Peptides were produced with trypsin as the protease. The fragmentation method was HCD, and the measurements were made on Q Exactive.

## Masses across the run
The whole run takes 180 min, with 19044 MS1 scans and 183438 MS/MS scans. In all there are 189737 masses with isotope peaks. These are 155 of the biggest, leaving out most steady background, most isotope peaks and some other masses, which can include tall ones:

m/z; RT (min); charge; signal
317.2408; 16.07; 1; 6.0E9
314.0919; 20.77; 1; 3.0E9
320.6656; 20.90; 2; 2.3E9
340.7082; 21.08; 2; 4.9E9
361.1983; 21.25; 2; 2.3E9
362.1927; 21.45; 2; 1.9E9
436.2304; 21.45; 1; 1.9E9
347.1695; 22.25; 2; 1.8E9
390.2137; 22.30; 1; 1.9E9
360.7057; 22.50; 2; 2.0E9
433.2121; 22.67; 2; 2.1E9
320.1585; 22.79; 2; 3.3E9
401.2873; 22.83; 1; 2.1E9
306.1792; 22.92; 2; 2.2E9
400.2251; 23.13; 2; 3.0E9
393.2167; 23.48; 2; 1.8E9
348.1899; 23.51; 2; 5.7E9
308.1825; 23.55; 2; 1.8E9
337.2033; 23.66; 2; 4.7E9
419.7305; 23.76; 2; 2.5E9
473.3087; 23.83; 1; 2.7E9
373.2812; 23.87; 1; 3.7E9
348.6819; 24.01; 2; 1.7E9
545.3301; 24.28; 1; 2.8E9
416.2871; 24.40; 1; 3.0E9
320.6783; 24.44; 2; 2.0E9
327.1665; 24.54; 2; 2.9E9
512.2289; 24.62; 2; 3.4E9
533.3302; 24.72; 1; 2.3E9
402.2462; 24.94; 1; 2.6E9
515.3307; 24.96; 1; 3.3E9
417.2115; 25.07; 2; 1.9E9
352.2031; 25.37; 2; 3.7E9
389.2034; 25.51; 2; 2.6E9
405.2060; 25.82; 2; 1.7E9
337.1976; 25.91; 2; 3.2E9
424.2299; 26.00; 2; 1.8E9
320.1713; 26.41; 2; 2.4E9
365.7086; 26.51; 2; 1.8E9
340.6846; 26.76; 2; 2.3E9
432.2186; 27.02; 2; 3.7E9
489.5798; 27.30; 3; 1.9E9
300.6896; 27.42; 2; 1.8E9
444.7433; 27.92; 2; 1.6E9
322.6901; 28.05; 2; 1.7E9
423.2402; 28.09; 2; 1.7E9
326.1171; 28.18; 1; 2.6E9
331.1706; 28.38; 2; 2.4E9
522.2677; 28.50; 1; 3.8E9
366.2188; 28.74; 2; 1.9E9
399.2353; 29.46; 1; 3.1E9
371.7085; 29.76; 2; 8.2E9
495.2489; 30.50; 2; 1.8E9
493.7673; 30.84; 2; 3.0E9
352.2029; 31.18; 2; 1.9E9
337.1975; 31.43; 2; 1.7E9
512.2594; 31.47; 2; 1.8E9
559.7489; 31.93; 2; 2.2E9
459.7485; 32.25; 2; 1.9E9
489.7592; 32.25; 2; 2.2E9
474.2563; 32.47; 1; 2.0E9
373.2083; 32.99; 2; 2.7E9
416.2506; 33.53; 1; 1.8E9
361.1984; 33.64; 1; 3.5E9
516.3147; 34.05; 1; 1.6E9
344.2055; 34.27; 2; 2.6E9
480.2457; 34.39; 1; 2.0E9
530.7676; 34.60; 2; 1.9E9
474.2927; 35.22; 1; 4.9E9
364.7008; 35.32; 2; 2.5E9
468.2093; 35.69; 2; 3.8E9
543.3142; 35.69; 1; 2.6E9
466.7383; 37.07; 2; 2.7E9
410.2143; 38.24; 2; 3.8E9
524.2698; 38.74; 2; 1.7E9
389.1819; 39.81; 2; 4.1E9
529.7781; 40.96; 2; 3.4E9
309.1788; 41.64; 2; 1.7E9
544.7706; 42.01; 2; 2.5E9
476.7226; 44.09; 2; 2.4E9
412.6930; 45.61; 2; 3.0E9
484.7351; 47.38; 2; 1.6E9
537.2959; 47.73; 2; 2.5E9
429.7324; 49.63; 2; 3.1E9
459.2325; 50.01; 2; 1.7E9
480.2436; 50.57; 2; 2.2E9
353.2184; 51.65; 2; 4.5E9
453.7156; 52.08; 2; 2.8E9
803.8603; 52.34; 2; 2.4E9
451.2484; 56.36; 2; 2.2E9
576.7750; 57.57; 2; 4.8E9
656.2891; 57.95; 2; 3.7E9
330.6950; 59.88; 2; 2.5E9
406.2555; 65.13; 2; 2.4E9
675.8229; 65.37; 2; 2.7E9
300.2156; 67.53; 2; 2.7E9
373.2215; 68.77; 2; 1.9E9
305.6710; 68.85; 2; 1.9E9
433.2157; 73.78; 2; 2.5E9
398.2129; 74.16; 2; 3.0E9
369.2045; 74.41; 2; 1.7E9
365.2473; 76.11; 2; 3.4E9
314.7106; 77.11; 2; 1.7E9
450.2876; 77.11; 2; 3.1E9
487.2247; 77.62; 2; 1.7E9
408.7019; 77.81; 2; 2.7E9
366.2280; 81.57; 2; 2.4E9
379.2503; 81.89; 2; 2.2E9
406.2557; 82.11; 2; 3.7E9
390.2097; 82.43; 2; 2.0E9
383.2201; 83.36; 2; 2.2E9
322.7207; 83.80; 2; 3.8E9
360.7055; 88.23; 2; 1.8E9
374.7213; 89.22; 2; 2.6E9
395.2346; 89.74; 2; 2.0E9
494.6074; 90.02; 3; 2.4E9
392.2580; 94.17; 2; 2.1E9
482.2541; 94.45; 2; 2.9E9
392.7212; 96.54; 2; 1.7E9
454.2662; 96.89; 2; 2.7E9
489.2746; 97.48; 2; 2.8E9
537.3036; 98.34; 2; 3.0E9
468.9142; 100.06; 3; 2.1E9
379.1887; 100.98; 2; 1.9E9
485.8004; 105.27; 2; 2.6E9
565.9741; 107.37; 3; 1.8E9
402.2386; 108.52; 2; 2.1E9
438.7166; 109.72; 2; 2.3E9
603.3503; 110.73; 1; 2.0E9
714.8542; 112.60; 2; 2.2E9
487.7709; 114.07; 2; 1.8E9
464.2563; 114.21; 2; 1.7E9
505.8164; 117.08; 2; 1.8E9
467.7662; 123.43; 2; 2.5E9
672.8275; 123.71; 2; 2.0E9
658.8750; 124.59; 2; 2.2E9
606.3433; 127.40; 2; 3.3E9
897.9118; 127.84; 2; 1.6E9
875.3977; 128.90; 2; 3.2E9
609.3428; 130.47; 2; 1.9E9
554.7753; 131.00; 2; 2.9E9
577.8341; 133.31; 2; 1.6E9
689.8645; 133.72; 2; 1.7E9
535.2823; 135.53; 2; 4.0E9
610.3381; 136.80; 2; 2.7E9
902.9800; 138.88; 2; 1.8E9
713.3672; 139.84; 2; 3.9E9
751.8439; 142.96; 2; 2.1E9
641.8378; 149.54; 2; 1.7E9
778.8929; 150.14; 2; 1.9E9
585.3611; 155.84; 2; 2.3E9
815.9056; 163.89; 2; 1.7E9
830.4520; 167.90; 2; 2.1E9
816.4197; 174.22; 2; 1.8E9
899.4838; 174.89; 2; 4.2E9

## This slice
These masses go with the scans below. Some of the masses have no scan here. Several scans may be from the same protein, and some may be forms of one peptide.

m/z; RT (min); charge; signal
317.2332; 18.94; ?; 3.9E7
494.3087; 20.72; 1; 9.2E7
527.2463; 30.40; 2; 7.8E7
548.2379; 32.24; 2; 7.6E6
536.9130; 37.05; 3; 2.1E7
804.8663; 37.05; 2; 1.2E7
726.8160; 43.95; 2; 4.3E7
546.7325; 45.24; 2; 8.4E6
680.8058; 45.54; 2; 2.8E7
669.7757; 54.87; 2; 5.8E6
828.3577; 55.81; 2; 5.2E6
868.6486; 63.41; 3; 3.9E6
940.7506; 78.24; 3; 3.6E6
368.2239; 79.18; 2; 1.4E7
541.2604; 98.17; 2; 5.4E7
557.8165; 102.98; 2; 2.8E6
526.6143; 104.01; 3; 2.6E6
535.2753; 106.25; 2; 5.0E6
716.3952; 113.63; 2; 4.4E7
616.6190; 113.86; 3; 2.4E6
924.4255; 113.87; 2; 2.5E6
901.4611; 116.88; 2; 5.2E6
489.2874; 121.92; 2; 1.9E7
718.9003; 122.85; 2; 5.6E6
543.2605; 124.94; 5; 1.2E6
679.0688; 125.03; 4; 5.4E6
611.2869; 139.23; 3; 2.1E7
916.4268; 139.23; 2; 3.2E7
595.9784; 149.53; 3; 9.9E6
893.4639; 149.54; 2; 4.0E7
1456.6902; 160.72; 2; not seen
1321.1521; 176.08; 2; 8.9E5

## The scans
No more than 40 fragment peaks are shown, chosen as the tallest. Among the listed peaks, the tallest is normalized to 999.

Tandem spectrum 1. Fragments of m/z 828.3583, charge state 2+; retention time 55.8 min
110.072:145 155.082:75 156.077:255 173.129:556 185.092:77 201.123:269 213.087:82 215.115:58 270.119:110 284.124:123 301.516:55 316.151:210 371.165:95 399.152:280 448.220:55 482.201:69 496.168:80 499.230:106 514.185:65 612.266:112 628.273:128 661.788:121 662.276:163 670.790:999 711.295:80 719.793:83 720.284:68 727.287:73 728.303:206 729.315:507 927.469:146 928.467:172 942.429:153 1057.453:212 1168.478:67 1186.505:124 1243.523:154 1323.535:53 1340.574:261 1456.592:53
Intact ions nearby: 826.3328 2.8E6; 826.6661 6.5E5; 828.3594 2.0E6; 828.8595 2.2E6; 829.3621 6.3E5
Matches:
#1 SIDPGEDNVTEQTNH, almost certain, 99%
Assignments: 156.077 (y(1)), 270.119 (y(2)), 371.165 (y(3)), 499.230 (y(4)), 628.273 (y(5)), 729.315 (y(6)), 942.429 (y(8)), 1057.453 (y(9)), 1186.505 (y(10)), 1243.523 (y(11)), 1340.574 (y(12)), 670.790 (y(12)^2+), 728.303 (y(13)^2+), 201.123 (b(2)), 316.151 (b(3)), 482.201 (y(4)-NH3), 711.295 (y(6)-H2O), 1168.478 (y(10)-H2O), 1323.535 (y(12)-NH3), 661.788 (y(12)-H2O^2+), 662.276 (y(12)-NH3^2+), 719.793 (y(13)-NH3^2+), 173.129 (a(2)), 155.082 (internal-PG), 185.092 (internal-DP-CO), 213.087 (internal-DP), 284.124 (internal-PGE), 399.152 (internal-DPGE), 612.266 (internal-PGEDNV), 110.072 (imm H)

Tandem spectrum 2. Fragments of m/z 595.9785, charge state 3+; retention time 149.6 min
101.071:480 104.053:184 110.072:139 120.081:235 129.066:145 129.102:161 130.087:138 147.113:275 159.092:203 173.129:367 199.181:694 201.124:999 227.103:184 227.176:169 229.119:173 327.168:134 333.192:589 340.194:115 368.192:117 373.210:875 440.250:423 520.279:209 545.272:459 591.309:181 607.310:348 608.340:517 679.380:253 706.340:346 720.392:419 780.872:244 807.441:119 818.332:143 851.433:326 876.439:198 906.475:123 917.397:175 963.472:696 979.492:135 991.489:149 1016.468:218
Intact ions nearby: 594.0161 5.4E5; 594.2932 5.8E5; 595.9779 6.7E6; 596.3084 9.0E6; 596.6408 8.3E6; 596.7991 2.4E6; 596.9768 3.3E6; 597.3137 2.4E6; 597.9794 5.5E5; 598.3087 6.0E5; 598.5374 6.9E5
Matches:
#1 TPQIPAAQQMLSFPEK, almost certain, 99%
Assignments: 147.113 (y(1)), 373.210 (y(3)), 520.279 (y(4)), 607.310 (y(5)), 720.392 (y(6)), 851.433 (y(7)), 979.492 (y(8)), 327.168 (b(3)), 440.250 (b(4)), 608.340 (b(6)), 679.380 (b(7)), 807.441 (b(8)), 129.102 (y(1)-H2O), 130.087 (y(1)-NH3), 545.272 (y(9)-H2O^2+), 591.309 (b(6)-NH3), 173.129 (internal-LS-CO), 201.124 (internal-LS), 227.103 (internal-PE), 368.192 (internal-PAAQ), 101.071 (imm Q), 104.053 (imm M), 120.081 (imm F)

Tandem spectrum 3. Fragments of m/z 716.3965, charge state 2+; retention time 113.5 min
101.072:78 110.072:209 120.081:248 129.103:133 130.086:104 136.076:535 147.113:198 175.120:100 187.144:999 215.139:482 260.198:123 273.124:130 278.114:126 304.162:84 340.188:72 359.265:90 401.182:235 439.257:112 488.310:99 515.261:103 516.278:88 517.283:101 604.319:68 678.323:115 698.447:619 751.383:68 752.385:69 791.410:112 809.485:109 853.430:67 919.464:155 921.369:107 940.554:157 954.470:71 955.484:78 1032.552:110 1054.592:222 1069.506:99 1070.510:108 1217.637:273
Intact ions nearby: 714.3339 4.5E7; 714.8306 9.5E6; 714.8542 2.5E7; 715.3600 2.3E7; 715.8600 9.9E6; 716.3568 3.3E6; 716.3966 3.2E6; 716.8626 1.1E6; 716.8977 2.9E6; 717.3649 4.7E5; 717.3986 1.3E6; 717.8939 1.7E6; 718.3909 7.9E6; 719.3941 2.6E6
Matches:
#1 TLYNNQPIEVLK, almost certain, 99%
Assignments: 147.113 (y(1)), 260.198 (y(2)), 359.265 (y(3)), 488.310 (y(4)), 698.447 (y(6)), 940.554 (y(8)), 1054.592 (y(9)), 215.139 (b(2)), 129.103 (y(1)-H2O), 130.086 (y(1)-NH3), 809.485 (y(7)-NH3), 187.144 (a(2)), 278.114 (internal-YN), 340.188 (internal-PIE), 439.257 (internal-PIEV), 101.072 (imm Q), 136.076 (imm Y)

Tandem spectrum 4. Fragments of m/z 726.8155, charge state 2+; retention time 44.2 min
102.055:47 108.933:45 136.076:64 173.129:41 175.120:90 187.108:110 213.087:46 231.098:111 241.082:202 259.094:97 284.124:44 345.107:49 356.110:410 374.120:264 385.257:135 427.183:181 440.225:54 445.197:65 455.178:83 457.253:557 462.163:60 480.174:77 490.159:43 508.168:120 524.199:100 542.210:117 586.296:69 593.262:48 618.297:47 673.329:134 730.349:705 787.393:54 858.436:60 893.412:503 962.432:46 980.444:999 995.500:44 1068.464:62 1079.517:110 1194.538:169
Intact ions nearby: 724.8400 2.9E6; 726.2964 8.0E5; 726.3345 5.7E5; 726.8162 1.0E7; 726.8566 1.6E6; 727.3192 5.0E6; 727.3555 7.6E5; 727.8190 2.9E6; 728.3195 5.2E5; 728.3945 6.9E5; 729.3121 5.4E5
Matches:
#1 EEDVSYGSEPGQR, almost certain, 99%
Assignments: 175.120 (y(1)), 457.253 (y(4)), 586.296 (y(5)), 673.329 (y(6)), 730.349 (y(7)), 893.412 (y(8)), 980.444 (y(9)), 1079.517 (y(10)), 1194.538 (y(11)), 259.094 (b(2)), 374.120 (b(3)), 440.225 (y(4)-NH3), 962.432 (y(9)-H2O), 241.082 (b(2)-H2O), 356.110 (b(3)-H2O), 455.178 (b(4)-H2O), 542.210 (b(5)-H2O), 102.055 (a(1)), 231.098 (a(2)), 187.108 (internal-VS), 284.124 (internal-EPG), 136.076 (imm Y)
Probably mixed in: TVQEHAGETDPIR, 2+, precursor 726.86. Ions: 385.257 (y(3)), 787.393 (y(7)), 858.436 (y(8)), 1068.464 (b(10))

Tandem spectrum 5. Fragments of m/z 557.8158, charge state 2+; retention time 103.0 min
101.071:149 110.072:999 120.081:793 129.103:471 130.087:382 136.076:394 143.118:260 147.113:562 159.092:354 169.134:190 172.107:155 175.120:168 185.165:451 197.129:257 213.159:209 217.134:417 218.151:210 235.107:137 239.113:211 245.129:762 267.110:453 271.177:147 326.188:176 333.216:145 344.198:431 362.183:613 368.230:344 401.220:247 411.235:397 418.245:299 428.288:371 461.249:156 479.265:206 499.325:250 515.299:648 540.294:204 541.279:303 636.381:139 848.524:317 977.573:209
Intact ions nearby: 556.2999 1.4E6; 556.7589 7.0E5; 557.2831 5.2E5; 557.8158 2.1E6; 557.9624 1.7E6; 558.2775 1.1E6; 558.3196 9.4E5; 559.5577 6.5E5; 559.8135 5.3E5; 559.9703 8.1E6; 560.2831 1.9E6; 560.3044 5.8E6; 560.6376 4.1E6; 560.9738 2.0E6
Matches:
#1 HELVFGVSVK, almost certain, 99%
Assignments: 147.113 (y(1)), 333.216 (y(3)), 636.381 (y(6)), 368.230 (y(7)^2+), 848.524 (y(8)), 977.573 (y(9)), 267.110 (b(2)), 479.265 (b(4)), 129.103 (y(1)-H2O), 130.087 (y(1)-NH3), 362.183 (b(3)-H2O), 461.249 (b(4)-H2O), 239.113 (a(2)), 185.165 (internal-LV-CO), 213.159 (internal-LV), 110.072 (imm H), 120.081 (imm F)

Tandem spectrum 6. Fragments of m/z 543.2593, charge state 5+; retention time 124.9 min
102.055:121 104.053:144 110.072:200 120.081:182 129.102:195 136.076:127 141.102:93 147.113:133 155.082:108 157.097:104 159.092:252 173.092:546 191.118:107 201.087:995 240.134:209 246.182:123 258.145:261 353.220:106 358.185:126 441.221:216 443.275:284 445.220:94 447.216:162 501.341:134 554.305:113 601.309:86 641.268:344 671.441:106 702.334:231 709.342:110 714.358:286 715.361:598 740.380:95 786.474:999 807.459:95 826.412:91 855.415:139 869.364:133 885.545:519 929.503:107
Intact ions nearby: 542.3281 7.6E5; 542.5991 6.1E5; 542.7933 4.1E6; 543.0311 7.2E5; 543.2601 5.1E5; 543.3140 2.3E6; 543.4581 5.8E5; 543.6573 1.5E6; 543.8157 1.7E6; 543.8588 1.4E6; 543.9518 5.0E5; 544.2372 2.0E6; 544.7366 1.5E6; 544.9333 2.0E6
Matches:
#1 ATHHVYPSPTSMDDDEWLRPVMK, about even, 60%
#2 another sequence or form, about even, 40%
Assignments: 147.113 (y(1)), 702.334 (y(11)^2+), 173.092 (b(2)), 709.342 (b(6)), 129.102 (y(1)-H2O), 155.082 (b(2)-H2O), 102.055 (imm E), 104.053 (imm M), 110.072 (imm H), 136.076 (imm Y), 159.092 (imm W)

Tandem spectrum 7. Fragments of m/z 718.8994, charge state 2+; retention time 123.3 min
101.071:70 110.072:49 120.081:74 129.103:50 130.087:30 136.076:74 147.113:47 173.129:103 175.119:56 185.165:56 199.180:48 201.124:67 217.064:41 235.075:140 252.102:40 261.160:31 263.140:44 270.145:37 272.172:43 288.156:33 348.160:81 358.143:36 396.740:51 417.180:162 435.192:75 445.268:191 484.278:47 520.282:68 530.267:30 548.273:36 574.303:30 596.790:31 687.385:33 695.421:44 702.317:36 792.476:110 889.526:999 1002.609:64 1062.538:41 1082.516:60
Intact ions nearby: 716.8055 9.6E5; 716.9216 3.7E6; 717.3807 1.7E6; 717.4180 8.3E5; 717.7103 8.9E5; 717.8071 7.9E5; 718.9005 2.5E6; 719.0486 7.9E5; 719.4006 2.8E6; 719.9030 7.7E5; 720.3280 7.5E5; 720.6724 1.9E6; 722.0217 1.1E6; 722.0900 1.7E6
Matches:
#1 SISM(ox)LPPPGLGVPR, almost certain, 99%
Assignments: 175.119 (y(1)), 272.172 (y(2)), 695.421 (y(7)), 792.476 (y(8)), 396.740 (y(8)^2+), 889.526 (y(9)), 445.268 (y(9)^2+), 1002.609 (y(10)), 201.124 (b(2)), 288.156 (b(3)), 435.192 (b(4)), 548.273 (b(5)), 270.145 (b(3)-H2O), 417.180 (b(4)-H2O), 484.278 (b(5)-CH4SO), 530.267 (b(5)-H2O), 173.129 (a(2)), 520.282 (a(5)), 217.064 (internal-SM(ox)-H2O), 235.075 (internal-SM(ox)), 348.160 (internal-ISM(ox))

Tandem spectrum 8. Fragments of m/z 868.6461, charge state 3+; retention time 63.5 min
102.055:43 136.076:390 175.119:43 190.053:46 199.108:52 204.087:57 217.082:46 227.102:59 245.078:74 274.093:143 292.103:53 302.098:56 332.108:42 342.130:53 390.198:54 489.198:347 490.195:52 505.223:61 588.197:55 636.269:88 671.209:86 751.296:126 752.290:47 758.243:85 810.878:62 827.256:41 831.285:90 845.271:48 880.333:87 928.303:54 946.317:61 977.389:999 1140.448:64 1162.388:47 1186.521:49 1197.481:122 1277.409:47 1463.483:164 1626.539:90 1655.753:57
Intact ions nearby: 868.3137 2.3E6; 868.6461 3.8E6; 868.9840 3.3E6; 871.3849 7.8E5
Matches:
#1 GHDDDMSSTSEDEGYPEDMDQDK via the M+1 peak, almost certain, 99%
Assignments: 390.198 (y(3)), 505.223 (y(4)), 636.269 (y(5)), 751.296 (y(6)), 880.333 (y(7)), 977.389 (y(8)), 489.198 (y(8)^2+), 1140.448 (y(9)), 1197.481 (y(10)), 671.209 (b(6)), 758.243 (b(7)), 845.271 (b(8)), 946.317 (b(9)), 1162.388 (b(11)), 1277.409 (b(12)), 1463.483 (b(14)), 1626.539 (b(15)), 292.103 (b(3)-H2O), 827.256 (b(8)-H2O), 928.303 (b(9)-H2O), 199.108 (internal-PE-CO), 217.082 (internal-SE), 227.102 (internal-PE), 245.078 (internal-ED), 302.098 (internal-DEG), 332.108 (internal-SED), 342.130 (internal-PED), 588.197 (internal-PEDMD), 102.055 (imm E), 136.076 (imm Y)

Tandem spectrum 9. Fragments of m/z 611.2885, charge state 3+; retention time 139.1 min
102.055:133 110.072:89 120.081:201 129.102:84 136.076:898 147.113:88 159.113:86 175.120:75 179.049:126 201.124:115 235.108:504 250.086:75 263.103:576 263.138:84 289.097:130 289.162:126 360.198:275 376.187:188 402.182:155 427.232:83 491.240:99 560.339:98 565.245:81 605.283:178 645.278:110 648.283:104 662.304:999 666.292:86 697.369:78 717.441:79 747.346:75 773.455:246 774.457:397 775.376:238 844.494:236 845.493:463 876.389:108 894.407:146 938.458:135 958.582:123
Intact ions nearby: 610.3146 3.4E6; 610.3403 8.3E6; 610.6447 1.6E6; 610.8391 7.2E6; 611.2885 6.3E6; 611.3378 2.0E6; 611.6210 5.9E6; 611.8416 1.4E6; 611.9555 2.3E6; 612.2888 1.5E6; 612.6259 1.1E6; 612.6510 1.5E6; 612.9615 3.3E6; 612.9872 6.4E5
Matches:
#1 C(cam)QLYTVEYLGNMAGGR, almost certain, 99%
Assignments: 175.120 (y(1)), 289.162 (y(3)), 360.198 (y(4)), 491.240 (y(5)), 605.283 (y(6)), 662.304 (y(7)), 938.458 (y(9)), 289.097 (b(2)), 402.182 (b(3)), 565.245 (b(4)), 666.292 (b(5)), 894.407 (b(7)), 645.278 (y(7)-NH3), 648.283 (b(5)-H2O), 747.346 (b(6)-H2O), 876.389 (b(7)-H2O), 201.124 (internal-TV), 102.055 (imm E), 136.076 (imm Y)

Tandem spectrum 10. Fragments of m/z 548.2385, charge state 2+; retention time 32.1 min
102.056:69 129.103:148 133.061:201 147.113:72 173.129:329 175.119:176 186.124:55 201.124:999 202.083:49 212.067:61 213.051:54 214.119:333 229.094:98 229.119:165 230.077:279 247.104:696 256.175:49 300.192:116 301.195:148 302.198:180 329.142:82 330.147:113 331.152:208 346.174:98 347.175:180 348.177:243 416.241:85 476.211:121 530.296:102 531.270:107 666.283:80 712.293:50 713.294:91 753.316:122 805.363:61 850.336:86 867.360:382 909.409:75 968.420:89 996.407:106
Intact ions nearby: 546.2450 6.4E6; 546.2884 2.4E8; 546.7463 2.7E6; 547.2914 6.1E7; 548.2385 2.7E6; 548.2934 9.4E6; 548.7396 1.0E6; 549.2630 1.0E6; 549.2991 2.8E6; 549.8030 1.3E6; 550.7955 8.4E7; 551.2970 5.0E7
Matches:
#1 VENSW(kyn)GEDR, highly likely, 90%
Assignments: 175.119 (y(1)), 476.211 (y(4)), 666.283 (y(5)), 753.316 (y(6)), 867.360 (y(7)), 996.407 (y(8)), 229.119 (b(2)), 850.336 (y(7)-NH3), 201.124 (a(2)), 102.056 (imm E)

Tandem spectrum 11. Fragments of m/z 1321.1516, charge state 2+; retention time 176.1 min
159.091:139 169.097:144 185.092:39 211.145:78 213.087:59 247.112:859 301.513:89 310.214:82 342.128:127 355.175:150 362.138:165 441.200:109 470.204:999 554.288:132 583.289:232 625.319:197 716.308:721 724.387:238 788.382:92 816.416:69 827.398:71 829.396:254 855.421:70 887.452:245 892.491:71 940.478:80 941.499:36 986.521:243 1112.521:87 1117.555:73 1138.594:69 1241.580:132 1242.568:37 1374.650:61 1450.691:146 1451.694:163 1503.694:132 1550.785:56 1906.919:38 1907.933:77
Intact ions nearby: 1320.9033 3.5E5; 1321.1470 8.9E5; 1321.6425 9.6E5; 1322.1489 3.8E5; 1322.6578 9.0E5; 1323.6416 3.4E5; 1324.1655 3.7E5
Matches:
#1 YVPEDVLAVMEQEPIVLPAWDPM, highly likely, 90%
Assignments: 247.112 (y(2)), 362.138 (y(3)), 716.308 (y(6)), 829.396 (y(7)), 1138.594 (y(10)), 816.416 (b(7)), 887.452 (b(8)), 986.521 (b(9)), 1117.555 (b(10)), 1503.694 (b(13)), 169.097 (internal-PA), 185.092 (internal-DP-CO), 211.145 (internal-PI), 213.087 (internal-DP), 310.214 (internal-PIV), 342.128 (internal-PED), 355.175 (internal-PAW), 441.200 (internal-VPED), 470.204 (internal-PAWD), 625.319 (internal-PEDVLA), 159.091 (imm W)

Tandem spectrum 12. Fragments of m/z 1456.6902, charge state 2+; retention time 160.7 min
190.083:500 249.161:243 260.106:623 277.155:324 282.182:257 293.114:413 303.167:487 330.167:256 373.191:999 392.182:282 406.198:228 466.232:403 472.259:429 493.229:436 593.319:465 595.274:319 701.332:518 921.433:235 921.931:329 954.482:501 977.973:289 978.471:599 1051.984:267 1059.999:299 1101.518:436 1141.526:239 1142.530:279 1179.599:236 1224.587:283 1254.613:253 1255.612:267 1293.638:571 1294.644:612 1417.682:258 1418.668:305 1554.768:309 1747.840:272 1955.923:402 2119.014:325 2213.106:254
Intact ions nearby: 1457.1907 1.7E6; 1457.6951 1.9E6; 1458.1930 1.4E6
Matches:
#1 VC(cam)LVNDPRPQNPYC(cam)QLYTVEYLGN, almost certain, 99%
Assignments: 190.083 (y(2)), 303.167 (y(3)), 466.232 (y(4)), 595.274 (y(5)), 260.106 (b(2)), 373.191 (b(3)), 472.259 (b(4)), 701.332 (b(6)), 954.482 (b(8)), 1179.599 (b(10)), 1293.638 (b(11)), 921.433 (b(15)^2+), 977.973 (b(16)^2+), 1101.518 (b(18)-NH3^2+), 249.161 (internal-LY-CO), 277.155 (internal-LY), 293.114 (internal-EY), 330.167 (internal-TVE), 392.182 (internal-VEY), 406.198 (internal-EYL), 493.229 (internal-YTVE), 593.319 (internal-PRPQN), 921.931 (b(15)^2+ M+1), 978.471 (b(16)^2+ M+1), 1294.644 (b(11) M+1)

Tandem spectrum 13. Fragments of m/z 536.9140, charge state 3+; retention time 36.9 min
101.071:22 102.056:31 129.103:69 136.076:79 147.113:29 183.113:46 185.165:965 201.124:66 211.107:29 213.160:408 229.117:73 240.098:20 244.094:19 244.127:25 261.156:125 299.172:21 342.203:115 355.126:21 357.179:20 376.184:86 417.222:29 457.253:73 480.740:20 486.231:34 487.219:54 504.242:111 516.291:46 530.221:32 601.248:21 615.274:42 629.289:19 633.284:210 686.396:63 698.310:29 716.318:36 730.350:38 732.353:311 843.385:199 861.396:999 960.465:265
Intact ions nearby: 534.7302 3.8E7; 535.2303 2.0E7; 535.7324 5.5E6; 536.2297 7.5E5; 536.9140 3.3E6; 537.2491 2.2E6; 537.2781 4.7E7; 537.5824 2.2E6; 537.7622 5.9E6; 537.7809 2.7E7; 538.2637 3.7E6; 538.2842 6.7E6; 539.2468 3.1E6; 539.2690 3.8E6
Compared with scan 4, the neutral mass is about 156.10 Da heavier. Shared peaks include that scan's y(4) and y(7). Moved by the same mass: scan 4's b(3) to 530.221 (b(4) here).
Matches:
#1 REEDVSYGSEPGQR, highly likely, 90%
Assignments: 457.253 (y(4)), 730.350 (y(7)), 530.221 (b(4)), 629.289 (b(5)), 716.318 (b(6)), 698.310 (b(6)-H2O), 101.071 (imm Q), 102.056 (imm E), 136.076 (imm Y)

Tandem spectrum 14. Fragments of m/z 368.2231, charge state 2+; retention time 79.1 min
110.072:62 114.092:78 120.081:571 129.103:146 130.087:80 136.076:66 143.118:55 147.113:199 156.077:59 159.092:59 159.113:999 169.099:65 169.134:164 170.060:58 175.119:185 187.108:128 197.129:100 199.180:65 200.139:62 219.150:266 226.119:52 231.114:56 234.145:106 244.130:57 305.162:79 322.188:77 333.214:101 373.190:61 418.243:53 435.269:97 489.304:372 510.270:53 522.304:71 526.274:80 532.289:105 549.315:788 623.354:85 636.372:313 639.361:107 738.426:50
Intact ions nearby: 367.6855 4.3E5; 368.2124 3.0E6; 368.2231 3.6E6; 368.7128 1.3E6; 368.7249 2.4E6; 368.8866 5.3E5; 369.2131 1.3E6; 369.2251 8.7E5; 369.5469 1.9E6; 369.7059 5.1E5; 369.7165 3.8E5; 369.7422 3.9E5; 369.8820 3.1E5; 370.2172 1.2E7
Compared with scan 5, this peptide measures about 379.19 Da lighter. Shared peaks include scan 5's y(1), y(3) and y(6).
Matches:
#1 VFGVSVK, highly likely, 95%
Assignments: 147.113 (y(1)), 333.214 (y(3)), 489.304 (y(5)), 636.372 (y(6)), 129.103 (y(1)-H2O), 130.087 (y(1)-NH3), 219.150 (a(2)), 226.119 (internal-GVS-H2O), 244.130 (internal-GVS), 120.081 (imm F)

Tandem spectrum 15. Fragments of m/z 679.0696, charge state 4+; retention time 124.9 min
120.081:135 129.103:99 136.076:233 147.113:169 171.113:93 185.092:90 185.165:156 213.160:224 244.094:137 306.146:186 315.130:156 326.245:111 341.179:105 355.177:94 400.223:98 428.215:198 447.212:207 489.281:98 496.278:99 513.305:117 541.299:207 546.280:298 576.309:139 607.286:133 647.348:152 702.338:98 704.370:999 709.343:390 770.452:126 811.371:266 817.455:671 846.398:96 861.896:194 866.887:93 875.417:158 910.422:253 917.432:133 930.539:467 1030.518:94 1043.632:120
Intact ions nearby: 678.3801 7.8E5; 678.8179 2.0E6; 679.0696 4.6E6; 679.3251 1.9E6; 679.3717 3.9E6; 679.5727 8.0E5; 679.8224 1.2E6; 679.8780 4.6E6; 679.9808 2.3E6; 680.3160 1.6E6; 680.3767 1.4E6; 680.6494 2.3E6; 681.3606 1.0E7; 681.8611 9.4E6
Matches:
#1 ATHHVYPSPTSMDDDEWLRPVMK via the M+1 peak, highly likely, 90%
Assignments: 147.113 (y(1)), 702.338 (y(11)^2+), 811.371 (y(13)^2+), 861.896 (y(14)^2+), 910.422 (y(15)^2+), 607.286 (y(15)^3+), 447.212 (b(4)), 546.280 (b(5)), 709.343 (b(6)), 355.177 (b(6)^2+), 129.103 (y(1)-H2O), 875.417 (b(8)-H2O), 136.076 (imm Y)

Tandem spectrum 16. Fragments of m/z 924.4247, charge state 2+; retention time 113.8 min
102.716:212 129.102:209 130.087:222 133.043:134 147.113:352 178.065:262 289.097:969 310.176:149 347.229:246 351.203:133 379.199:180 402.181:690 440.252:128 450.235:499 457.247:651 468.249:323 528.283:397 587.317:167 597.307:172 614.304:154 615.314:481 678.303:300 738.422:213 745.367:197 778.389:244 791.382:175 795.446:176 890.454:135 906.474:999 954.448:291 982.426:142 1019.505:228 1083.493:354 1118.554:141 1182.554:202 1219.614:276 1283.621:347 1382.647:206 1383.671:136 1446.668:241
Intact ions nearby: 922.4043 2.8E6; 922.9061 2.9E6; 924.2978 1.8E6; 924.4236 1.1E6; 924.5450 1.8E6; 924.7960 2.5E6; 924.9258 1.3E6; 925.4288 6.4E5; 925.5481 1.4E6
Against scan 9, this peptide measures about 15.99 Da heavier. Recurring here: scan 9's b(2) and b(3). Moved by the same mass: scan 9's y(7) to 678.303, y(9) to 954.448.
Matches:
#1 C(cam)QLYTVEYLGNM(ox)AGGR, almost certain, 99%
Assignments: 678.303 (y(7)), 791.382 (y(8)), 954.448 (y(9)), 1083.493 (y(10)), 1182.554 (y(11)), 1283.621 (y(12)), 1446.668 (y(13)), 289.097 (b(2)), 402.181 (b(3)), 614.304 (y(7)-CH4SO), 890.454 (y(9)-CH4SO), 1118.554 (y(11)-CH4SO), 1219.614 (y(12)-CH4SO), 133.043 (a(1))

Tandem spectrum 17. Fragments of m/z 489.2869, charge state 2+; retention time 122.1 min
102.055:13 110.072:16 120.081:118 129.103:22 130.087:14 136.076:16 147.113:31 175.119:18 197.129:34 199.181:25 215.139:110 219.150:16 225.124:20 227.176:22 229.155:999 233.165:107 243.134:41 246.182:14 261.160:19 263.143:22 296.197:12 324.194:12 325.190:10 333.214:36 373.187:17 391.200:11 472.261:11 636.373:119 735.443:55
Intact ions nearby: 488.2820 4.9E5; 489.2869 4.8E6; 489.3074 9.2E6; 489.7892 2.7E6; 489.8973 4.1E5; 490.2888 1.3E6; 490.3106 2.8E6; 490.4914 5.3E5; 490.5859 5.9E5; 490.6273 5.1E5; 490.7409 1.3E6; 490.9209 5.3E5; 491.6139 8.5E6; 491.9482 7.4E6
Against scan 5, this peptide measures about 137.06 Da lighter. Recurring here: scan 5's y(1), y(3) and y(6).
Matches:
#1 ELVFGVSVK, almost certain, 99%
Assignments: 147.113 (y(1)), 246.182 (y(2)), 333.214 (y(3)), 636.373 (y(6)), 735.443 (y(7)), 243.134 (b(2)), 129.103 (y(1)-H2O), 130.087 (y(1)-NH3), 229.155 (y(2)-NH3), 225.124 (b(2)-H2O), 324.194 (b(3)-H2O), 102.055 (a(1)), 215.139 (a(2)), 391.200 (internal-FGVS), 120.081 (imm F)

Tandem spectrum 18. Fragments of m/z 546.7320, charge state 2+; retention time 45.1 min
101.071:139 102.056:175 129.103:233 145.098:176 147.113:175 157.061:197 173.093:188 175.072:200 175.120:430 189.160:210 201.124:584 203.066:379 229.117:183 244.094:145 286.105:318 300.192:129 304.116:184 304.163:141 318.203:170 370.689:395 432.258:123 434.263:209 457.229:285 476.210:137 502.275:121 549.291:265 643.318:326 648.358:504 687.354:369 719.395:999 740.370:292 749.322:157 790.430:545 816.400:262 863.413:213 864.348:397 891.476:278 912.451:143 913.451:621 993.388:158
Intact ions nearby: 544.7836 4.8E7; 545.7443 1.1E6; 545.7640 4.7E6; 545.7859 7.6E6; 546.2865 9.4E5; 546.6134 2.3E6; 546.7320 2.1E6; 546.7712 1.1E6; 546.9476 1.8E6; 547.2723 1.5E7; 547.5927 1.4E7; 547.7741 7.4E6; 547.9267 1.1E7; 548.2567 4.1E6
Compared with scan 10, the neutral mass is about 3.01 Da lighter. Recurring here: that scan's b(2), y(1) and y(4). Moved by the same mass: that scan's y(7) to 864.348, y(8) to 993.388.
Matches:
#1 VEN(deam)SWGEDR, almost certain, 99%
Assignments: 175.120 (y(1)), 476.210 (y(4)), 749.322 (y(6)), 864.348 (y(7)), 993.388 (y(8)), 229.117 (b(2)), 201.124 (a(2)), 102.056 (imm E)

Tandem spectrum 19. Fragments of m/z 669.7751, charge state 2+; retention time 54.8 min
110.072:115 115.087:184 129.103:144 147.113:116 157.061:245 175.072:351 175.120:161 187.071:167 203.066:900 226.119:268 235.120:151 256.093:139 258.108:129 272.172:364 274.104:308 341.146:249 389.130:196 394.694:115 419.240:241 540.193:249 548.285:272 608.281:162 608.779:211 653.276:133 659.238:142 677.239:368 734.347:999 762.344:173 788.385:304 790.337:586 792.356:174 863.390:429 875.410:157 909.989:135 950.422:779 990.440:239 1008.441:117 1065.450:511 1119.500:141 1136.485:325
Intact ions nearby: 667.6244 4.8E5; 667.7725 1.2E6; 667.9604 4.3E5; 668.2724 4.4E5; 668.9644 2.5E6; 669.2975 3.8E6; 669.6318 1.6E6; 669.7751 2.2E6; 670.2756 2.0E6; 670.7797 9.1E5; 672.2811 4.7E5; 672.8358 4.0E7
Matches:
#1 SDADSEGEEFPR, almost certain, 99%
Assignments: 175.120 (y(1)), 272.172 (y(2)), 419.240 (y(3)), 548.285 (y(4)), 734.347 (y(6)), 863.390 (y(7)), 950.422 (y(8)), 1065.450 (y(9)), 1136.485 (y(10)), 203.066 (b(2)), 274.104 (b(3)), 389.130 (b(4)), 256.093 (b(3)-H2O), 175.072 (a(2)), 187.071 (internal-DA)

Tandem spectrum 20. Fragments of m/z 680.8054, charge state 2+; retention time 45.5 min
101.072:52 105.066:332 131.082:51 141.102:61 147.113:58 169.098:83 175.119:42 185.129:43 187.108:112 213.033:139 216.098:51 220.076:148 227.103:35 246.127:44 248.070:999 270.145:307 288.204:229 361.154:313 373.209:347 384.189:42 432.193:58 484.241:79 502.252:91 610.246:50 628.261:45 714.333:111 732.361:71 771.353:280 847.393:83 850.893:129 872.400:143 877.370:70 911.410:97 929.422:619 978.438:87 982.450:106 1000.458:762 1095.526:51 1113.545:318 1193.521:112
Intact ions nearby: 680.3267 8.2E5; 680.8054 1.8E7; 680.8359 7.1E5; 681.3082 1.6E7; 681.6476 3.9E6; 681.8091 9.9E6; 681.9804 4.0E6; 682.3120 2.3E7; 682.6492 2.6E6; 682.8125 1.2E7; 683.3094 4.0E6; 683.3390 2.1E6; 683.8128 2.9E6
Matches:
#1 SC(cam)IAGTGPDEPEK, almost certain, 99%
Assignments: 147.113 (y(1)), 373.209 (y(3)), 502.252 (y(4)), 714.333 (y(6)), 771.353 (y(7)), 872.400 (y(8)), 929.422 (y(9)), 1000.458 (y(10)), 1113.545 (y(11)), 248.070 (b(2)), 361.154 (b(3)), 432.193 (b(4)), 484.241 (y(4)-H2O), 911.410 (y(9)-H2O), 982.450 (y(10)-H2O), 1095.526 (y(11)-H2O), 220.076 (a(2)), 185.129 (internal-IA), 216.098 (internal-GTG), 227.103 (internal-EP)

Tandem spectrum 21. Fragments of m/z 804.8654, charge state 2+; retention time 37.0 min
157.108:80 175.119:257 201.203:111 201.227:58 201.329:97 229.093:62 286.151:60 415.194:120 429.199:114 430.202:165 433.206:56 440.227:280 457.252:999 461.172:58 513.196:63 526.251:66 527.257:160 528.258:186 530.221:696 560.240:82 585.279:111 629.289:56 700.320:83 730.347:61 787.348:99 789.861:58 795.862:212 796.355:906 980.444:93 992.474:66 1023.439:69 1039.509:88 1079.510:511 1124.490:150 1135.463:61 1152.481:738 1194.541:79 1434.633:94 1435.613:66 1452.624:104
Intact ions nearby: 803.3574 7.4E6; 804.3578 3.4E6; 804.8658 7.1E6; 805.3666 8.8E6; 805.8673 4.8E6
The same neutral mass as scan 13, at another charge and at about the same time. The peaks in common include that scan's b(4), b(5), y(4) and y(7).
Matches:
#1 REEDVSYGSEPGQR, almost certain, 99%
Assignments: 175.119 (y(1)), 457.252 (y(4)), 730.347 (y(7)), 980.444 (y(9)), 1079.510 (y(10)), 1194.541 (y(11)), 1452.624 (y(13)), 286.151 (b(2)), 415.194 (b(3)), 530.221 (b(4)), 629.289 (b(5)), 1023.439 (b(9)), 1152.481 (b(10)), 157.108 (y(1)-H2O), 440.227 (y(4)-NH3), 513.196 (b(4)-NH3), 1135.463 (b(10)-NH3), 1124.490 (a(10)), 795.862 (parent-H2O^2+), 796.355 (parent-NH3^2+)

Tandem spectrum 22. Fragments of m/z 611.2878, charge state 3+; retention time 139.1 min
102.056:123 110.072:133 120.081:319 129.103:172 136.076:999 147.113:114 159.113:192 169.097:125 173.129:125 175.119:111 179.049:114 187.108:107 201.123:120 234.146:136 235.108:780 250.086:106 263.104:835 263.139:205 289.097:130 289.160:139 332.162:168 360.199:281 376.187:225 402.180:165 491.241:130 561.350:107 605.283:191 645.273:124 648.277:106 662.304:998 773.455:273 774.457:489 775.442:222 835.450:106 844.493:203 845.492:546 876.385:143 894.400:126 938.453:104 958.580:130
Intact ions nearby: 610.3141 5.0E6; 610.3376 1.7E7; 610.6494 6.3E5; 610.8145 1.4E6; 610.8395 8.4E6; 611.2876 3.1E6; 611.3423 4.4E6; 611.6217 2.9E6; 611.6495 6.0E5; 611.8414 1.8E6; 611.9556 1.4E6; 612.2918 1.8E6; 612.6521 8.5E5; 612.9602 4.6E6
Same precursor as scan 9 and at about the same time. Recurring here: that scan's b(7), y(1), y(3), y(4), y(5), y(6), y(7) and y(9).
Matches:
#1 C(cam)QLYTVEYLGNMAGGR, almost certain, 99%
Assignments: 175.119 (y(1)), 289.160 (y(3)), 360.199 (y(4)), 491.241 (y(5)), 605.283 (y(6)), 662.304 (y(7)), 938.453 (y(9)), 289.097 (b(2)), 402.180 (b(3)), 894.400 (b(7)), 645.273 (y(7)-NH3), 648.277 (b(5)-H2O), 876.385 (b(7)-H2O), 102.056 (imm E), 136.076 (imm Y)

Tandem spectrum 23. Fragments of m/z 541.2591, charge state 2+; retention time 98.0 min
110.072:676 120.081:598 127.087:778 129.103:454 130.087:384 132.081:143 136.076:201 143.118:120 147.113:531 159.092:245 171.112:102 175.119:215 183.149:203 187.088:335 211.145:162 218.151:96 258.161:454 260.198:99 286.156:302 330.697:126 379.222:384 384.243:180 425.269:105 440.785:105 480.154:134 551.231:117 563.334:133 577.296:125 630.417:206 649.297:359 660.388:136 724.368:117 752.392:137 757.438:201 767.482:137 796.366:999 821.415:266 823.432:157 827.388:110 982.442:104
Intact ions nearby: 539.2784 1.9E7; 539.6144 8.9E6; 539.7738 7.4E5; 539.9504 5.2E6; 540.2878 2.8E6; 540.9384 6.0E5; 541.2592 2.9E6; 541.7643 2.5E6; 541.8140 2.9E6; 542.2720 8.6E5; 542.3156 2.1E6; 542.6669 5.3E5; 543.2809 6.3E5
Matches:
#1 VWFGC(cam)DVAK, almost certain, 99%
Assignments: 147.113 (y(1)), 218.151 (y(2)), 649.297 (y(6)), 796.366 (y(7)), 982.442 (y(8)), 286.156 (b(2)), 129.103 (y(1)-H2O), 130.087 (y(1)-NH3), 258.161 (a(2)), 480.154 (internal-FGC(cam)D), 120.081 (imm F), 159.092 (imm W)

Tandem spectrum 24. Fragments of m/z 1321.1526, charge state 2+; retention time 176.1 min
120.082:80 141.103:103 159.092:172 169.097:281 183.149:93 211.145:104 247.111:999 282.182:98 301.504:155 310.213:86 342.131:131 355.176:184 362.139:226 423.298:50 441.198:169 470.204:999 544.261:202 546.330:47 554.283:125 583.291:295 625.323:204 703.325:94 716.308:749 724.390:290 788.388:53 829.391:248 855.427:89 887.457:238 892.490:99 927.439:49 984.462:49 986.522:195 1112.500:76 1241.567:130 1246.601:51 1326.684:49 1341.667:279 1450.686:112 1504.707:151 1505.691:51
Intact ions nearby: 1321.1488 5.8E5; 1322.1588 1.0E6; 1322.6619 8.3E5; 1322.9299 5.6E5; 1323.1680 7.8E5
The same precursor as scan 11 and at about the same time. The peaks in common include that scan's b(8), b(9), y(2), y(3), y(6) and y(7).
Matches:
#1 YVPEDVLAVMEQEPIVLPAWDPM, highly likely, 90%
Assignments: 247.111 (y(2)), 362.139 (y(3)), 716.308 (y(6)), 829.391 (y(7)), 703.325 (b(6)), 887.457 (b(8)), 986.522 (b(9)), 1246.601 (b(11)), 282.182 (internal-LPA), 310.213 (internal-PIV), 342.131 (internal-PED), 355.176 (internal-PAW), 423.298 (internal-PIVL), 441.198 (internal-VPED), 470.204 (internal-PAWD), 554.283 (internal-PEDVL), 625.323 (internal-PEDVLA), 159.092 (imm W)

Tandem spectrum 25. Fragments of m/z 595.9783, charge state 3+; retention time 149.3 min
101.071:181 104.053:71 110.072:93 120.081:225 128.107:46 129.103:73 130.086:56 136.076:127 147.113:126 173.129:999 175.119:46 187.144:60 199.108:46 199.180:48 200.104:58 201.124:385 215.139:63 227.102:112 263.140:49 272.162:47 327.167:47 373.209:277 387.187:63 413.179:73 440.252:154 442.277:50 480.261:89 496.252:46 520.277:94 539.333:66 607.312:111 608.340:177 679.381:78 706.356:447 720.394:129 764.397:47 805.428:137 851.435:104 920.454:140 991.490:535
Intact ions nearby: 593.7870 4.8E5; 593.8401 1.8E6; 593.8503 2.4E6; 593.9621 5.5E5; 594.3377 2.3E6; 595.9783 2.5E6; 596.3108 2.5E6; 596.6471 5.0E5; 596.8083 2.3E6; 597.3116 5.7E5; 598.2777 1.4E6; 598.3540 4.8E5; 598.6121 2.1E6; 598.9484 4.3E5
Same precursor as scan 2 and at about the same time. Shared peaks include that scan's b(6), b(7), y(1), y(3), y(4), y(5), y(6) and y(7).
Matches:
#1 TPQIPAAQQMLSFPEK, almost certain, 99%
Assignments: 147.113 (y(1)), 373.209 (y(3)), 520.277 (y(4)), 607.312 (y(5)), 720.394 (y(6)), 851.435 (y(7)), 199.108 (b(2)), 327.167 (b(3)), 440.252 (b(4)), 608.340 (b(6)), 679.381 (b(7)), 129.103 (y(1)-H2O), 130.086 (y(1)-NH3), 496.252 (internal-PAAQQ), 101.071 (imm Q), 104.053 (imm M), 120.081 (imm F)
Probably mixed in: SIADVPEWFK, 2+, precursor 596.31. Ions: 201.124 (b(2)), 272.162 (b(3)), 387.187 (b(4)), 480.261 (y(3)), 706.356 (y(5)), 805.428 (y(6)), 920.454 (y(7)), 991.490 (y(8))

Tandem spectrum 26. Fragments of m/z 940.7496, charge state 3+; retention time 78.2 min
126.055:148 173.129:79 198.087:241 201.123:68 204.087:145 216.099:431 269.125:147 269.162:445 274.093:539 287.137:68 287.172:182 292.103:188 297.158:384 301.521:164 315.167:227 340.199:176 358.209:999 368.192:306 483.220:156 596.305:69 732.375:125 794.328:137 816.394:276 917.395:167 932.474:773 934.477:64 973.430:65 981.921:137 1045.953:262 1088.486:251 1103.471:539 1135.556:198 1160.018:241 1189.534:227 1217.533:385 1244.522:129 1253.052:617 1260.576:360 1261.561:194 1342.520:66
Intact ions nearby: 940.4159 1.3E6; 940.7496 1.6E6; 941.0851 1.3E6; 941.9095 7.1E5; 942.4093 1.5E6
Matches:
#1 GGTVADLDEQDEETVATGGKEDEDPNK via the M+1 peak, highly likely, 90%
Assignments: 358.209 (y(3)), 1088.486 (y(10)), 1189.534 (y(11)), 1260.576 (y(12)), 917.395 (y(17)^2+), 1045.953 (y(19)^2+), 1103.471 (y(20)^2+), 1160.018 (y(21)^2+), 1217.533 (y(22)^2+), 1253.052 (y(23)^2+), 216.099 (b(3)), 315.167 (b(4)), 340.199 (y(3)-H2O), 1244.522 (y(23)-NH3^2+), 198.087 (b(3)-H2O), 297.158 (b(4)-H2O), 368.192 (b(5)-H2O), 483.220 (b(6)-H2O), 596.305 (b(7)-H2O), 1342.520 (b(13)-NH3), 287.172 (a(4)), 173.129 (internal-TV-CO), 201.123 (internal-TV), 287.137 (internal-ATGG)

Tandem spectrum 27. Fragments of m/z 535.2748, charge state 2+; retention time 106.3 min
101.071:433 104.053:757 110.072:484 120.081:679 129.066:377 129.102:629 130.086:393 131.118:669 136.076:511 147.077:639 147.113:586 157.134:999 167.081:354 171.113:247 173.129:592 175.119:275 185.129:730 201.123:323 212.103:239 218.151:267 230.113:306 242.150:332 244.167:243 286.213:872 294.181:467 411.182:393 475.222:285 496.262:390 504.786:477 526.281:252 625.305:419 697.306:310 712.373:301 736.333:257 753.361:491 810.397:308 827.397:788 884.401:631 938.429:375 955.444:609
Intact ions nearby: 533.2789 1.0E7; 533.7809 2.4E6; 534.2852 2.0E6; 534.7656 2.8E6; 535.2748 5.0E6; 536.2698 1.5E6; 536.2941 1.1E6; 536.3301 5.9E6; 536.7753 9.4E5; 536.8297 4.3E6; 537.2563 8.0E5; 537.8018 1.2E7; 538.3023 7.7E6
Matches:
#1 LQDSMSIFK via the M+1 peak, highly likely, 90%
Assignments: 147.113 (y(1)), 294.181 (y(2)), 712.373 (y(6)), 827.397 (y(7)), 242.150 (b(2)), 129.102 (y(1)-H2O), 130.086 (y(1)-NH3), 938.429 (y(8)-NH3), 101.071 (imm Q), 104.053 (imm M), 120.081 (imm F)

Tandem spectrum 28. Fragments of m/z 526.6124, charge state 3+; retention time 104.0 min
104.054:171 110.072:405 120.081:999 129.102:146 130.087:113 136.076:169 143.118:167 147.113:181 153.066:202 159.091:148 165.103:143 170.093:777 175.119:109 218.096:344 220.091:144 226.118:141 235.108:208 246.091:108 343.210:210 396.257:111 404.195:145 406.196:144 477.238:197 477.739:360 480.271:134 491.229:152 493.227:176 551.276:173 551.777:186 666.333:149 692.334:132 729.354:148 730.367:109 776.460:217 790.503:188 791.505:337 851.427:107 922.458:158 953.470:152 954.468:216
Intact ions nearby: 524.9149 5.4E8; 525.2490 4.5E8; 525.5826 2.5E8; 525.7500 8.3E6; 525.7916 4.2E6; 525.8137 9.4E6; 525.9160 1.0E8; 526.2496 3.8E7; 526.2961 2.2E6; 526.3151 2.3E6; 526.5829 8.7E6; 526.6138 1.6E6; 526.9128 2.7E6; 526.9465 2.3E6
Matches:
#1 VASAAAK(cam)AALEEFSR, less likely, 25%
#2 (cam)-VASAAAKAALEEFSR, less likely, 10%
#3 another sequence or form, more likely than not, 65%
Assignments, taking the likeliest candidate: 175.119 (y(1)), 851.427 (y(7)), 922.458 (y(8)), 143.118 (a(2)), 120.081 (imm F)

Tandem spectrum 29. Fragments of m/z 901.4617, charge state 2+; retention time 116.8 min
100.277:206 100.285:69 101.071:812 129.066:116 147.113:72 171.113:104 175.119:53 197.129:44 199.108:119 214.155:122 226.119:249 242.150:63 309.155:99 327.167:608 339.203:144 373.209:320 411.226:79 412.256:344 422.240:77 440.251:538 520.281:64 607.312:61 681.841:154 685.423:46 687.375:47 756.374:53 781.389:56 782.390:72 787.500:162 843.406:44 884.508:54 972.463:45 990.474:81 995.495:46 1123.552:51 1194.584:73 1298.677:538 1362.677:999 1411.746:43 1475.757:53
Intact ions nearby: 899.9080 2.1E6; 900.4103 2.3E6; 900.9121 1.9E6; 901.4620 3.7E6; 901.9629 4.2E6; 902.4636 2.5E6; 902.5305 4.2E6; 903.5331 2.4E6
Compared with scan 2, this peptide measures about 16.00 Da heavier. The peaks in common include that scan's b(3), b(4), y(1), y(3), y(4) and y(5). Moved by the same mass: that scan's y(8) to 995.495.
Matches:
#1 TPQIPAAQQM(ox)LSFPEK, almost certain, 99%
Assignments: 147.113 (y(1)), 373.209 (y(3)), 520.281 (y(4)), 607.312 (y(5)), 995.495 (y(8)), 1123.552 (y(9)), 1194.584 (y(10)), 1362.677 (y(12)), 681.841 (y(12)^2+), 1475.757 (y(13)), 199.108 (b(2)), 327.167 (b(3)), 440.251 (b(4)), 1298.677 (y(12)-CH4SO), 309.155 (b(3)-H2O), 422.240 (b(4)-H2O), 171.113 (a(2)), 412.256 (a(4)), 214.155 (internal-QI-CO), 226.119 (internal-PQ), 242.150 (internal-QI), 339.203 (internal-PQI), 101.071 (imm Q)

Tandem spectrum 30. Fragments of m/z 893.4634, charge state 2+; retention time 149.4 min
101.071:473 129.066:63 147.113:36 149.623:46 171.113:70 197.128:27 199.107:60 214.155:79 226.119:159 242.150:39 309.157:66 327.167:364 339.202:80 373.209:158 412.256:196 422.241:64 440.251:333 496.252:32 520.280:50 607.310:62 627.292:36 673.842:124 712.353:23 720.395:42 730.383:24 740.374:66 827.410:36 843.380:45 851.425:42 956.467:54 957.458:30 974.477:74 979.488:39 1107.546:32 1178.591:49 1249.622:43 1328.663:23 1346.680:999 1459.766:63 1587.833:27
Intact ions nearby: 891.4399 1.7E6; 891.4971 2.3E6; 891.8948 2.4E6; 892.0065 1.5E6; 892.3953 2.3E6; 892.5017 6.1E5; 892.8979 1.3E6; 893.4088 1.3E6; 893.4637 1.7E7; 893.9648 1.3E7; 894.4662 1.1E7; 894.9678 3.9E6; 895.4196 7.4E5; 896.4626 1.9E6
Same neutral mass as scan 25, at another charge and at about the same time. Recurring here: scan 25's b(3), b(4), y(1), y(3), y(4), y(5), y(6) and y(7).
Matches:
#1 TPQIPAAQQMLSFPEK, almost certain, 99%
Assignments: 147.113 (y(1)), 373.209 (y(3)), 520.280 (y(4)), 607.310 (y(5)), 720.395 (y(6)), 851.425 (y(7)), 979.488 (y(8)), 1107.546 (y(9)), 1178.591 (y(10)), 1249.622 (y(11)), 1346.680 (y(12)), 673.842 (y(12)^2+), 1459.766 (y(13)), 730.383 (y(13)^2+), 1587.833 (y(14)), 199.107 (b(2)), 327.167 (b(3)), 440.251 (b(4)), 1328.663 (y(12)-H2O), 309.157 (b(3)-H2O), 422.241 (b(4)-H2O), 171.113 (a(2)), 412.256 (a(4)), 214.155 (internal-QI-CO), 226.119 (internal-PQ), 242.150 (internal-QI), 339.202 (internal-PQI), 496.252 (internal-PAAQQ), 627.292 (internal-PAAQQM), 101.071 (imm Q)

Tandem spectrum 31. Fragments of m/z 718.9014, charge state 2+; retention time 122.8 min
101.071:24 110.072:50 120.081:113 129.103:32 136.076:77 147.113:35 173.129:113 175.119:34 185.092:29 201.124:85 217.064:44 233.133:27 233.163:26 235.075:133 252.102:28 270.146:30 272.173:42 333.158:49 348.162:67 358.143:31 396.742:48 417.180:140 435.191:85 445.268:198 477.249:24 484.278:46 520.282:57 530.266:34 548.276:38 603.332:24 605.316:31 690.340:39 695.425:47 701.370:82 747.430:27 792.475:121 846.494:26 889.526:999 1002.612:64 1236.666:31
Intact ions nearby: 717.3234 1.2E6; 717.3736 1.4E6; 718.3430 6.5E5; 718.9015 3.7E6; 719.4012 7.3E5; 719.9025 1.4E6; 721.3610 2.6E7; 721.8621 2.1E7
Same precursor as scan 7. The peaks in common include scan 7's y(1), y(2), y(7), y(8), y(8)^2+, y(9), y(9)^2+ and y(10).
Matches:
#1 SISM(ox)LPPPGLGVPR, almost certain, 99%
Assignments: 175.119 (y(1)), 272.173 (y(2)), 695.425 (y(7)), 792.475 (y(8)), 396.742 (y(8)^2+), 889.526 (y(9)), 445.268 (y(9)^2+), 1002.612 (y(10)), 201.124 (b(2)), 435.191 (b(4)), 548.276 (b(5)), 270.146 (b(3)-H2O), 417.180 (b(4)-H2O), 484.278 (b(5)-CH4SO), 530.266 (b(5)-H2O), 173.129 (a(2)), 520.282 (a(5)), 217.064 (internal-SM(ox)-H2O), 235.075 (internal-SM(ox)), 348.162 (internal-ISM(ox))

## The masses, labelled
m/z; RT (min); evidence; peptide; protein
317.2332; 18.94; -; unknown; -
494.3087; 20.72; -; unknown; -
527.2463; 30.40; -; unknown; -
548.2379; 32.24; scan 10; VENSW(kyn)GEDR; BLMH
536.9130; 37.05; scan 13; REEDVSYGSEPGQR; WBP11
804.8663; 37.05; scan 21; REEDVSYGSEPGQR; WBP11
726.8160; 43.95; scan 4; EEDVSYGSEPGQR; WBP11
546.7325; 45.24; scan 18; VEN(deam)SWGEDR; BLMH
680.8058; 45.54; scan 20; SC(cam)IAGTGPDEPEK; SMARCC1
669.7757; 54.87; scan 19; SDADSEGEEFPR; WBP11
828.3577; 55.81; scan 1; SIDPGEDNVTEQTNH; SMARCC1
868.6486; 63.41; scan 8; GHDDDMSSTSEDEGYPEDMDQDK via the M+1 peak; WBP11
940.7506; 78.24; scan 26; GGTVADLDEQDEETVATGGKEDEDPNK via the M+1 peak; SMARCC1
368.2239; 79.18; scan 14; VFGVSVK; BLMH
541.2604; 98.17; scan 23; VWFGC(cam)DVAK; BLMH
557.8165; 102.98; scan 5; HELVFGVSVK; BLMH
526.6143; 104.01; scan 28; VASAAAK(cam)AALEEFSR (only a guess); SMARCC1, if the peptide is right
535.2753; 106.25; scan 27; LQDSMSIFK via the M+1 peak; -
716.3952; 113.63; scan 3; TLYNNQPIEVLK; BLMH
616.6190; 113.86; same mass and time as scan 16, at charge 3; C(cam)QLYTVEYLGNM(ox)AGGR; BLMH
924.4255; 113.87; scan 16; C(cam)QLYTVEYLGNM(ox)AGGR; BLMH
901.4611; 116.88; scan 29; TPQIPAAQQM(ox)LSFPEK; SMARCC1
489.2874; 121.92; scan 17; ELVFGVSVK; BLMH
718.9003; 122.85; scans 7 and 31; SISM(ox)LPPPGLGVPR; WBP11
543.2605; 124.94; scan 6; ATHHVYPSPTSMDDDEWLRPVMK (uncertain); SMARCC1, if the peptide is right
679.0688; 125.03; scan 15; ATHHVYPSPTSMDDDEWLRPVMK via the M+1 peak; SMARCC1
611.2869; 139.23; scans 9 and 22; C(cam)QLYTVEYLGNMAGGR; BLMH
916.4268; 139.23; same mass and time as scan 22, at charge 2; C(cam)QLYTVEYLGNMAGGR; BLMH
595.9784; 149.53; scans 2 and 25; TPQIPAAQQMLSFPEK; SMARCC1
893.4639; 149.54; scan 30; TPQIPAAQQMLSFPEK; SMARCC1
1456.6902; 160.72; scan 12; VC(cam)LVNDPRPQNPYC(cam)QLYTVEYLGN; BLMH
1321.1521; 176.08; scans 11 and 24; YVPEDVLAVMEQEPIVLPAWDPM; BLMH

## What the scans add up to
- Scans 1, 2, 15, 20, 25, 26, 29 and 30: 5 peptides of SWI/SNF related BAF chromatin remodeling complex subunit C1 (SMARCC1, A0A8V1ADU0). These scans cover residues 207-229, 406-432, 438-452, 577-592 and 764-776 of its 1102 residues. Scans 6 and 28 may belong here too.
- Scans 3, 5, 9, 10, 11, 12, 14, 16, 17, 18, 22, 23 and 24: 9 peptides of Bleomycin hydrolase (BLMH, P87362). These scans cover residues 268-296, 298-309, 322-330, 346-355, 394-402 and 428-450 of its 455 residues.
- Scans 4, 7, 8, 13, 19, 21 and 31: 5 peptides of WW domain binding protein 11 (WBP11, E1BSG7). These scans cover residues 179-192, 230-266 and 279-290 of its 648 residues.